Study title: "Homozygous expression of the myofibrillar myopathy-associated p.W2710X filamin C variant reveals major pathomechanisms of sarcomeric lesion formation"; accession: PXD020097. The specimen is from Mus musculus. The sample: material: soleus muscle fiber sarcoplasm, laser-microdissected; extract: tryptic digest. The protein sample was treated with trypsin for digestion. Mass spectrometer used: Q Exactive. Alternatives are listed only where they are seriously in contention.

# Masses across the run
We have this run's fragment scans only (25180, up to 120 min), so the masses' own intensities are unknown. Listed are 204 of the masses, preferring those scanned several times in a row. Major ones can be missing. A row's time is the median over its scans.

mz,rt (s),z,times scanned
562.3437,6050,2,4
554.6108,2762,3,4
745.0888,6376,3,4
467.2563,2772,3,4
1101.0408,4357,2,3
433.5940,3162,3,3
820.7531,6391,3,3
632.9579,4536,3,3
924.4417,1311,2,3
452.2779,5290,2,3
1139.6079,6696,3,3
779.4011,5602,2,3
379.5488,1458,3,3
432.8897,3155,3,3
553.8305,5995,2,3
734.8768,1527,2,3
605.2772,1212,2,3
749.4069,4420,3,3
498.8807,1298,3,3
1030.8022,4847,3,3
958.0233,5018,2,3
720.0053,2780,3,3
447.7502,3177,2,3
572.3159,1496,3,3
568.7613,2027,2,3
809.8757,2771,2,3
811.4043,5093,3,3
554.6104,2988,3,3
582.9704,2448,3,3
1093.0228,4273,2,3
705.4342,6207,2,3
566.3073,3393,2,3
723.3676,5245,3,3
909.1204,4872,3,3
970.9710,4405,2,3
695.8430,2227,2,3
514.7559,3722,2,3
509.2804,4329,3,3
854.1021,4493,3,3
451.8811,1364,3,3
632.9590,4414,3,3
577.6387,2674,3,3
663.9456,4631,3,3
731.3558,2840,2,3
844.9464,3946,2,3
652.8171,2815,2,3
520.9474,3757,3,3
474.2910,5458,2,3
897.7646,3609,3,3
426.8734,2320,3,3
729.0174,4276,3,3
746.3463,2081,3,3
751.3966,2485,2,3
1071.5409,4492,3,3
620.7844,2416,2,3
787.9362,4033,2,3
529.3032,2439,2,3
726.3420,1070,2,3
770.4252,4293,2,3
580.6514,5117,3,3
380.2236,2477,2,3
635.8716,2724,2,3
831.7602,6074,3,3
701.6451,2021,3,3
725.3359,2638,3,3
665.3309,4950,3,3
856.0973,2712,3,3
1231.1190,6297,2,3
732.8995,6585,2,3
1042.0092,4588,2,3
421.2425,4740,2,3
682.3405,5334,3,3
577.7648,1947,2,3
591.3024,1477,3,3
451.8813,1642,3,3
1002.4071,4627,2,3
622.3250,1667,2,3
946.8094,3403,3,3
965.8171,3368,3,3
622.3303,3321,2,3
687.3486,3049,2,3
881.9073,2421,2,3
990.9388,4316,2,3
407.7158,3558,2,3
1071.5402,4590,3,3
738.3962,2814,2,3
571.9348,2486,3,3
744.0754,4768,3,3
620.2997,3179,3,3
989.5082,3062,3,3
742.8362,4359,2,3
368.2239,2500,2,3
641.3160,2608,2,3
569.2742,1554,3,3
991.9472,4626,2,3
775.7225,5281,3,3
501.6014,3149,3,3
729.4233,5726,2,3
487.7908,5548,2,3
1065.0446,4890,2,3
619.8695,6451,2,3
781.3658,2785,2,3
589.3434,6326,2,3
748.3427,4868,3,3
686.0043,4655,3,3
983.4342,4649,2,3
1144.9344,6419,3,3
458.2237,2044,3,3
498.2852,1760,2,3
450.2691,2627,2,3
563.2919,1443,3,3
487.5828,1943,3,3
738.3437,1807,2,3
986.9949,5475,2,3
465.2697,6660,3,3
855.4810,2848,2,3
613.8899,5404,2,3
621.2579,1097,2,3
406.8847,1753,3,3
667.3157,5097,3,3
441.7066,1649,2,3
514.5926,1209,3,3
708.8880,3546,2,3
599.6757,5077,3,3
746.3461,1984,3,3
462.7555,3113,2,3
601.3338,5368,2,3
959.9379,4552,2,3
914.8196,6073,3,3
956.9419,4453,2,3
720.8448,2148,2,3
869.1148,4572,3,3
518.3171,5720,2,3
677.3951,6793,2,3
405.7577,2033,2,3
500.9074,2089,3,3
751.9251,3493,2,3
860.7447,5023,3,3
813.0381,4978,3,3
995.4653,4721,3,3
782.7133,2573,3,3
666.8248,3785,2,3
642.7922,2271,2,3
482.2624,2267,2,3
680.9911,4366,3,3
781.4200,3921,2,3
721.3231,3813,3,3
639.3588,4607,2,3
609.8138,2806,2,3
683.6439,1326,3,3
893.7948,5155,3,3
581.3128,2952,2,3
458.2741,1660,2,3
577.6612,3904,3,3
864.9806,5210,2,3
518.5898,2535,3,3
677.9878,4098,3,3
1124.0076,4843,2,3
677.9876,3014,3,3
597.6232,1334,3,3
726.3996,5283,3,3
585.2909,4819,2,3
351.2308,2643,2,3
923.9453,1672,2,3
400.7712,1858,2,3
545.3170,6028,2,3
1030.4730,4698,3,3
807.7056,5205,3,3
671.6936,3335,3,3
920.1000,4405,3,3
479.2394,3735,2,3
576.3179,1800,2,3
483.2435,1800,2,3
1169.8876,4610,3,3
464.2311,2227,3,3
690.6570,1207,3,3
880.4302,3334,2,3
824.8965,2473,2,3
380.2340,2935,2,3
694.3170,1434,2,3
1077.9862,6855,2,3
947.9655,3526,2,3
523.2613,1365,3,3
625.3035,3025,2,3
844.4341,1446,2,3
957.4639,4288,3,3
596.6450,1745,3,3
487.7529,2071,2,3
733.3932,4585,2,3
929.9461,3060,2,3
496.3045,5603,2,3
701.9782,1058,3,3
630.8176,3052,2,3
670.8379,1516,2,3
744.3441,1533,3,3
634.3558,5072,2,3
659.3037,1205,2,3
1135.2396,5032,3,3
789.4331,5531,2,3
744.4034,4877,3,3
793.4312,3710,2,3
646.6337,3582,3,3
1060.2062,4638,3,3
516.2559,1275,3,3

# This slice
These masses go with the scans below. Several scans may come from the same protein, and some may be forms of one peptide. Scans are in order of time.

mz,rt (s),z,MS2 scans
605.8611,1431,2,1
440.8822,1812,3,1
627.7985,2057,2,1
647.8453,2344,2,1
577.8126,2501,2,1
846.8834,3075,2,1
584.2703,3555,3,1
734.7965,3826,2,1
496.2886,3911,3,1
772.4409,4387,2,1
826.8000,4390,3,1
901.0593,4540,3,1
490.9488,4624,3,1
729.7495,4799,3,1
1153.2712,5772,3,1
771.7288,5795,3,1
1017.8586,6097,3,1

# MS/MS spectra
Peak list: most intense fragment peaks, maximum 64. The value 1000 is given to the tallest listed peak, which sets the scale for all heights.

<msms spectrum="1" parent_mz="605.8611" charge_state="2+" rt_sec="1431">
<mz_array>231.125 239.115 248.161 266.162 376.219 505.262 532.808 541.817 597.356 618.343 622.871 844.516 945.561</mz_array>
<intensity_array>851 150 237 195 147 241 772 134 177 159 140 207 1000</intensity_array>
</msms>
Peptide: KHTLIIEGATK, confident
Annotation: 945.56 (y9), 532.81 (b10++), 505.26 (y5), 248.16 (y2), 844.52 (y8), 266.16 (b2), 618.34 (y6), 239.12 (internal HT), 376.22 (y4), 541.82 (y10++)

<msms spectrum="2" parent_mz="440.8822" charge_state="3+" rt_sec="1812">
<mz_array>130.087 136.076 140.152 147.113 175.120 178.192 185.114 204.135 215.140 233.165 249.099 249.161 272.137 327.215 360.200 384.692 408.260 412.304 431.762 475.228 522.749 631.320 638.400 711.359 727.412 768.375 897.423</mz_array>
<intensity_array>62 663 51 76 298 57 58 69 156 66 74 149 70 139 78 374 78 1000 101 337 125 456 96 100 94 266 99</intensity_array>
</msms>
Peptide: YIFEHK(fo)GNER, probable
Annotation: 136.08 (imm(Y)), 631.32 (y5), 384.69 (y6++), 475.23 (y4), 175.12 (y1), 768.38 (y6), 249.16 (a2), 522.75 (y8++), 897.42 (y7)

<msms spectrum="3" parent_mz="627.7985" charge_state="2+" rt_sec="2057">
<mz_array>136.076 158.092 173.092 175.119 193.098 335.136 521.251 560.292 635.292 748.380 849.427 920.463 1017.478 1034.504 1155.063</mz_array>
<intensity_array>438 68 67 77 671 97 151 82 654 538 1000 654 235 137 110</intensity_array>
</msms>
Peptide: GYNATLNC(cam)SVR, confident
Annotation: 849.43 (y7), 193.10 (a2), 635.29 (y5), 920.46 (y8), 748.38 (y6), 136.08 (imm(Y)), 1017.48 (y9-NH3), 521.25 (y4), 1034.50 (y9), 335.14 (b3), 175.12 (y1), 158.09 (y1-NH3), 173.09 (internal AT)

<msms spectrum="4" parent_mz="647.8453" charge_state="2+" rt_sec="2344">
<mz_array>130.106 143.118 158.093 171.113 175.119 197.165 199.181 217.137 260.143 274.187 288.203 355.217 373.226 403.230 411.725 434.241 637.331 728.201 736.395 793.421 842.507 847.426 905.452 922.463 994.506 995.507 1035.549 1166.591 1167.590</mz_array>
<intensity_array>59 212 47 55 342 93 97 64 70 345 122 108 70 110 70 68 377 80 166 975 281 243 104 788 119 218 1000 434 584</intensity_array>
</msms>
Peptide: KMIEGVAYEVR, confident
Annotation: 1035.55 (y9), 793.42 (y7), 922.46 (y8), 1167.59 (y10 isotope), 1166.59 (y10), 637.33 (y5), 274.19 (y2), 175.12 (y1), 143.12 (internal VA-CO), 736.40 (y6), 403.23 (y3), 355.22 (b3-H2O), 260.14 (b2), 373.23 (b3), 171.11 (internal VA), 158.09 (y1-NH3)

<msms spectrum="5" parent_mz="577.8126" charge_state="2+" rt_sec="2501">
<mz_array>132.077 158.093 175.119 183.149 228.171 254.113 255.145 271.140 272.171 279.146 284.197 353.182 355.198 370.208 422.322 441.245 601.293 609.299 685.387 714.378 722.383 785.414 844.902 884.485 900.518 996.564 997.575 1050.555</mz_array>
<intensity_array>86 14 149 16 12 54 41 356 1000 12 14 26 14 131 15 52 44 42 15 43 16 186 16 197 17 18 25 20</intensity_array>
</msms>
Peptide: NK(fo)VAIVDDPR, possible; (fo)-NKVAIVDDPR, unlikely
Localization is not certain.
Annotation (best match): 272.17 (y2), 271.14 (b2), 884.49 (y8), 785.41 (y7), 175.12 (y1), 370.21 (b3), 254.11 (b2-NH3), 441.25 (b4), 601.29 (y5), 714.38 (y6), 255.15 (y2-NH3), 353.18 (b3-NH3), 158.09 (y1-NH3), 284.20 (internal VAI)

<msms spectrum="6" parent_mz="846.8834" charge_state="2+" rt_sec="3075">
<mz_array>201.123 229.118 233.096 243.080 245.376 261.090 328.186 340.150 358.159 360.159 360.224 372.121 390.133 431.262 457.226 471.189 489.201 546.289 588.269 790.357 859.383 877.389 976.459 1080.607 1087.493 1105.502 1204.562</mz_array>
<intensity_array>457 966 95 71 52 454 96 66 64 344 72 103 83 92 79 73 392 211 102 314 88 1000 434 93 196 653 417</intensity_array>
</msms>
Peptide: VEMEVEVSEDDANVK, confident
Annotation: 877.39 (y8), 229.12 (b2), 1105.50 (y10), 201.12 (a2), 261.09 (internal EM), 976.46 (y9), 1204.56 (y11), 489.20 (b4), 360.16 (b3), 790.36 (y7), 546.29 (y5), 1087.49 (y10-H2O), 372.12 (internal EME-H2O), 588.27 (b5), 328.19 (internal VEV), 233.10 (internal EM-CO), 431.26 (y4), 859.38 (y8-H2O), 390.13 (internal EME), 457.23 (internal EVEV), 471.19 (b4-H2O), 360.22 (y3), 243.08 (internal EM-H2O), 340.15 (internal EVE-H2O), 358.16 (internal EVE)

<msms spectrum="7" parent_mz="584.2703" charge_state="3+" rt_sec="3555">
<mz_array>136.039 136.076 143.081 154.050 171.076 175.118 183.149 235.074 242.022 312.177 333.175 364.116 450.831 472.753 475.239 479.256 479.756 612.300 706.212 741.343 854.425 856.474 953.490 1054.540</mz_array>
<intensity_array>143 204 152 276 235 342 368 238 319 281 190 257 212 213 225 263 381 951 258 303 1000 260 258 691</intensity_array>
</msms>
Peptide: SM(ox)EWFTVIEHYHR, confident
Annotation: 854.43 (y6), 612.30 (y4), 1054.54 (y8), 175.12 (y1), 741.34 (y5), 312.18 (y2), 479.26 (internal VIEH), 953.49 (y7), 364.12 (b3), 235.07 (b2), 171.08 (b2-CH4SO), 475.24 (y3), 136.08 (imm(Y))

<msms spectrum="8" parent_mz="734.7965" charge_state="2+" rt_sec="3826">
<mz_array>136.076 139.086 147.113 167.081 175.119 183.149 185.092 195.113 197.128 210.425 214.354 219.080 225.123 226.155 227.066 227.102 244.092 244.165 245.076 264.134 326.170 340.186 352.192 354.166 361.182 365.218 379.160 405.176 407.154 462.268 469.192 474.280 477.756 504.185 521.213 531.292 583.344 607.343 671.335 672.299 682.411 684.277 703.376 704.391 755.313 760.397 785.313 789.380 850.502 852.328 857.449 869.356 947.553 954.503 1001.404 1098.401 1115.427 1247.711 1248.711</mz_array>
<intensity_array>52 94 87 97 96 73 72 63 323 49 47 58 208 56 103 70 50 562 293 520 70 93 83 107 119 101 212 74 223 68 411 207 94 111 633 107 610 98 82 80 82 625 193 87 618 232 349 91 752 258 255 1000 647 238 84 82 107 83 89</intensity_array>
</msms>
Peptide: (pyro)-QLEDMNAYC(cam)GER, confident
Annotation: 869.36 (y7), 521.21 (y4), 684.28 (y5), 755.31 (y6), 469.19 (b4), 785.31 (b7), 197.13 (a2), 245.08 (internal ED), 852.33 (y7-NH3), 225.12 (b2), 361.18 (y3), 504.19 (y4-NH3), 1115.43 (y9), 354.17 (b3), 227.07 (internal ED-H2O), 175.12 (y1), 1098.40 (y9-NH3), 326.17 (a3), 136.08 (imm(Y))

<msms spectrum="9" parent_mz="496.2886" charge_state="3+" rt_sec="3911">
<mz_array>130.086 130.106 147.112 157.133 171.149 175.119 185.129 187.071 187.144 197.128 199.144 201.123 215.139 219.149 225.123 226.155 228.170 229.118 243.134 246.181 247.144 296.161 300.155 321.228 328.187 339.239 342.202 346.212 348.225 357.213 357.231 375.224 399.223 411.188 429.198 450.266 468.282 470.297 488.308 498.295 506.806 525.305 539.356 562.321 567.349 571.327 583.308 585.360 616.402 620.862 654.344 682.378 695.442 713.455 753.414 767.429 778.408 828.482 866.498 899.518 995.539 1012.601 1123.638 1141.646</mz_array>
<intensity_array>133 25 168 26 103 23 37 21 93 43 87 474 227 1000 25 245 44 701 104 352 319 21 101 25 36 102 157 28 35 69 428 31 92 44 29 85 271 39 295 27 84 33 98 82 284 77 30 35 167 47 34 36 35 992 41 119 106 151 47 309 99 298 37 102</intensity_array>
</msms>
Peptide: FVVELADPKLEVK, confident
Annotation: 219.15 (a2), 713.46 (y6), 229.12 (internal VE), 201.12 (internal VE-CO), 357.23 (y6++), 246.18 (y2), 247.14 (b2), 899.52 (y8), 1012.60 (y9), 488.31 (y4), 567.35 (internal PKLEV), 468.28 (internal PKLE), 226.16 (internal PK), 215.14 (internal EL-CO), 147.11 (y1), 616.40 (y5), 342.20 (internal VEL), 828.48 (y7), 130.09 (y1-NH3), 243.13 (internal EL), 171.15 (internal VV-CO), 339.24 (internal PKL), 1141.65 (y10), 300.16 (internal LAD), 199.14 (internal VV), 450.27 (y8++), 506.81 (y9++), 562.32 (y10-H2O++), 571.33 (y10++), 357.21 (y3-H2O), 620.86 (y11++), 228.17 (y2-H2O), 470.30 (y4-H2O), 185.13 (internal LA), 1123.64 (y10-H2O), 328.19 (internal VVE), 348.23 (y6-H2O++), 695.44 (y6-H2O), 375.22 (y3), 429.20 (internal ELAD), 346.21 (b3), 498.30 (y9-NH3++), 157.13 (internal LA-CO), 225.12 (internal EL-H2O), 187.07 (internal AD)

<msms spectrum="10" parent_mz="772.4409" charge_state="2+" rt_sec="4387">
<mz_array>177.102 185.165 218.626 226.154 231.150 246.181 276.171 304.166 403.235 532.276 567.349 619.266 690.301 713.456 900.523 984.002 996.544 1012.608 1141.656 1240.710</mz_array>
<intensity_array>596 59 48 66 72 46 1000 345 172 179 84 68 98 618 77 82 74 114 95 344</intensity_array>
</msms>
Peptide: (cam)-FVVELADPKLEVK, possible
Annotation: 276.17 (a2), 713.46 (y6), 177.10 (a1), 304.17 (b2), 1240.71 (y11), 532.28 (b4), 403.24 (b3), 1012.61 (y9), 1141.66 (y10), 567.35 (internal PKLEV), 226.15 (internal PK), 246.18 (y2)

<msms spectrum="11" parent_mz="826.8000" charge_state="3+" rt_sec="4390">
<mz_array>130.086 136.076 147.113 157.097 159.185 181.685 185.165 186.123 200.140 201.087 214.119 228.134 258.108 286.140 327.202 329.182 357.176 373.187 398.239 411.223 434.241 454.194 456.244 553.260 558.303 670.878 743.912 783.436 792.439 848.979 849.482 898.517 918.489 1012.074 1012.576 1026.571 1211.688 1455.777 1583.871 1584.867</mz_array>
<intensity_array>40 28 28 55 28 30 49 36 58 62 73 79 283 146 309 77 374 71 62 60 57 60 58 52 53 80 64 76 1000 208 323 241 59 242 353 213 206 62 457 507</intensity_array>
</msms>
Peptide: VGEAVNLVIPFQGKPRPELTWK, confident
Annotation: 792.44 (y13++), 1584.87 (y13 isotope), 1583.87 (y13), 357.18 (b4), 1012.58 (y17++ isotope), 849.48 (y14++ isotope), 327.20 (internal VNL), 258.11 (internal GEA), 1012.07 (y17++), 898.52 (y15++), 1026.57 (y8), 848.98 (y14++), 1211.69 (y10), 286.14 (b3), 228.13 (internal NL), 329.18 (a4), 783.44 (y13-H2O++), 214.12 (internal VN), 373.19 (internal PFQ), 743.91 (y12++), 201.09 (internal EA), 398.24 (internal AVNL), 456.24 (b5), 200.14 (internal NL-CO), 434.24 (y3), 157.10 (b2), 558.30 (internal PFQGK), 553.26 (b6-NH3), 130.09 (y1-NH3), 186.12 (internal GK), 147.11 (y1)

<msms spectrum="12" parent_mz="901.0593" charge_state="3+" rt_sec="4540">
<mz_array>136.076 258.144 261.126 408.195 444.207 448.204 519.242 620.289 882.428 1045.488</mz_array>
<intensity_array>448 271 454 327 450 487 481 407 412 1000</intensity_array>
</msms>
Peptide: IM(ox)FINNC(cam)SLTDDSEYYVTAGDEK, probable
Annotation: 1045.49 (y9), 448.20 (y4), 519.24 (y5), 261.13 (b2), 136.08 (imm(Y)), 882.43 (y8), 620.29 (y6), 408.20 (b3), 258.14 (y2-H2O)

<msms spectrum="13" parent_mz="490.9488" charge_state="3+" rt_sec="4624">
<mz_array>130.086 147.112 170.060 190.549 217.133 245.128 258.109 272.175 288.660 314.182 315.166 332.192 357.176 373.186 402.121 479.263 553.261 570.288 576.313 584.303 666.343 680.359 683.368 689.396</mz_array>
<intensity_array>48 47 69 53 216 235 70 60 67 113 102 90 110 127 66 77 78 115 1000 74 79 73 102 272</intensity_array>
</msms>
Relative to scan 11, the neutral mass is about 1007.55 Da lighter. Shared peaks include that scan's b4 and y1. Shifted by that mass, divided by the ion's charge: that scan's y13 to 576.31 (y5 here), y13++ to 288.66 (y5++ here).
Peptide: VGEAVNLVIPFQGK, confident
Annotation: 576.31 (y5), 689.40 (y6), 245.13 (internal PF), 217.13 (internal PF-CO), 373.19 (internal PFQ), 570.29 (b6), 314.18 (y3-H2O), 357.18 (b4), 683.37 (b7), 315.17 (y3-NH3), 332.19 (y3), 666.34 (b7-NH3), 553.26 (b6-NH3), 479.26 (y4), 258.11 (internal GEA), 288.66 (y5++), 130.09 (y1-NH3), 147.11 (y1)

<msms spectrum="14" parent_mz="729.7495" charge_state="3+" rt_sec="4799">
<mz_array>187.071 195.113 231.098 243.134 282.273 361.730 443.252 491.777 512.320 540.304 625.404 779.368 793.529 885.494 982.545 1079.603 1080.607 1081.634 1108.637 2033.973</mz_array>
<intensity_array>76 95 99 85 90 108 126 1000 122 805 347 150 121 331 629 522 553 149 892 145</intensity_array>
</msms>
Peptide: LRLEIPVTGEPPPK(fo)AIWSR, unlikely
Annotation: 491.78 (y8++), 1108.64 (b10), 540.30 (y9++), 982.55 (y8), 1080.61 (y9 isotope), 1079.60 (y9), 625.40 (b5), 885.49 (y7), 443.25 (y7++), 512.32 (b4), 361.73 (b6++), 195.11 (internal PP), 243.13 (internal LE), 187.07 (internal GE)

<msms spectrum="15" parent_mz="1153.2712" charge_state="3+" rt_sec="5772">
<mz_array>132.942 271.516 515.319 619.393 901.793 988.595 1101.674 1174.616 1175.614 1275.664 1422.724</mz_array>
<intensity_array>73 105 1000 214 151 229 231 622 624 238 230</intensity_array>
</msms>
Peptide: IHK(fo)LVIANALIEDEGEYVFTPDAYNVPLSAK, unlikely; (fo)-IHKLVIANALIEDEGEYVFTPDAYNVPLSAK, unlikely
Localization is not certain.
Annotation (best match): 515.32 (y5), 1175.61 (y11 isotope), 1174.62 (y11), 1275.66 (y12), 1101.67 (b10), 1422.72 (y13), 988.60 (b9), 619.39 (b5)

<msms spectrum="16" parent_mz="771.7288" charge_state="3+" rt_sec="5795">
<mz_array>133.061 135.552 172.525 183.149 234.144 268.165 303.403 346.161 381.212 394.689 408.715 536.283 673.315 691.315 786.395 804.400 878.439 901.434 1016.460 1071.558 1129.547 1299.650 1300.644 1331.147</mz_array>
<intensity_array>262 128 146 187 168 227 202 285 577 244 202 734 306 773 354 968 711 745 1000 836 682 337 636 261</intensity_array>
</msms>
Peptide: PGGVHQDLPLGLLDDIYEFSK, confident
Annotation: 1016.46 (y8), 804.40 (b8), 1071.56 (b11), 691.32 (b7), 901.43 (y7), 536.28 (b11++), 1129.55 (y9), 381.21 (y3), 786.40 (y6), 1299.65 (y11), 673.32 (y5), 346.16 (b7++), 268.17 (internal PLG), 234.14 (y2)

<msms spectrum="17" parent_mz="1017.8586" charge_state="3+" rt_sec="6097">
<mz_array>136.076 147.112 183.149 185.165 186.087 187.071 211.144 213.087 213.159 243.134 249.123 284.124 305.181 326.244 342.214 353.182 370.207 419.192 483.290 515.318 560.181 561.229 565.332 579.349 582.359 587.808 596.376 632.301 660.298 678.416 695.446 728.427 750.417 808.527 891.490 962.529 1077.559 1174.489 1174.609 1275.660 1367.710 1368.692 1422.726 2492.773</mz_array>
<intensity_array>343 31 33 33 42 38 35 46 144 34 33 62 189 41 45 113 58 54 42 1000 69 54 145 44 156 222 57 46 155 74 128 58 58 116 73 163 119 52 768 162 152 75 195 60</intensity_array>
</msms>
Peptide: LVIANALIEDEGEYVFTPDAYNVPLSAK, confident
Annotation: 515.32 (y5), 1174.61 (y11), 136.08 (imm(Y)), 587.81 (y11++), 1422.73 (y13), 305.18 (y3), 962.53 (y9), 1275.66 (y12), 582.36 (b6), 660.30 (internal PDAYNV), 1367.71 (b13), 565.33 (b6-NH3), 213.16 (b2), 695.45 (b7), 1077.56 (y10), 808.53 (b8), 678.42 (b7-NH3), 891.49 (y8), 284.12 (internal PDA), 370.21 (internal IANA), 728.43 (y7), 596.38 (y6-H2O), 561.23 (internal PDAYN), 213.09 (internal PD), 186.09 (internal AN), 326.24 (b3), 187.07 (internal EG), 211.14 (internal PL), 243.13 (internal IE), 183.15 (internal PL-CO), 185.17 (a2), 249.12 (internal FT), 147.11 (y1)

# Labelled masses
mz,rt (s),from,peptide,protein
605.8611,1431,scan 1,KHTLIIEGATK,Mybpc1
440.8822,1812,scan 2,YIFEHK(fo)GNER,Mybpc1
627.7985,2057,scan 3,GYNATLNC(cam)SVR,Mybpc1
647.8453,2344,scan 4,KMIEGVAYEVR,Mybpc1
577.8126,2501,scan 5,NK(fo)VAIVDDPR (site uncertain),Mybpc1
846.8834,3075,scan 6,VEMEVEVSEDDANVK,Mybpc1
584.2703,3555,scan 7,SM(ox)EWFTVIEHYHR,Mybpc1
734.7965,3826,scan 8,(pyro)-QLEDMNAYC(cam)GER,Mybpc1
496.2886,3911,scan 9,FVVELADPKLEVK,Mybpc1
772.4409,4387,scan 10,(cam)-FVVELADPKLEVK (only a guess),"Mybpc1, if the peptide is right"
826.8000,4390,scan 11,VGEAVNLVIPFQGKPRPELTWK,Mybpc1
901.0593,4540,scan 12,IM(ox)FINNC(cam)SLTDDSEYYVTAGDEK,Mybpc1
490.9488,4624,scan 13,VGEAVNLVIPFQGK,Mybpc1
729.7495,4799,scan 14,LRLEIPVTGEPPPK(fo)AIWSR (only a guess),"Mybpc1, if the peptide is right"
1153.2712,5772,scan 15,IHK(fo)LVIANALIEDEGEYVFTPDAYNVPLSAK (only a guess),"Mybpc1, if the peptide is right"
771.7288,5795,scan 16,PGGVHQDLPLGLLDDIYEFSK,Ndufs2
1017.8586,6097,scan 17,LVIANALIEDEGEYVFTPDAYNVPLSAK,Mybpc1

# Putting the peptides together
- Scans 1, 2, 3, 4, 5, 6, 7, 8, 9, 11, 12, 13 and 17: 13 peptides of Myosin-binding protein C, slow-type (Mybpc1, Q6P6L5). These scans cover residues 273-285, 299-331, 348-374, 398-408, 489-516, 684-694, 836-857, 958-970, 1044-1054 and 1066-1075 of its 1124 residues. Scans 10, 14 and 15 may belong here too.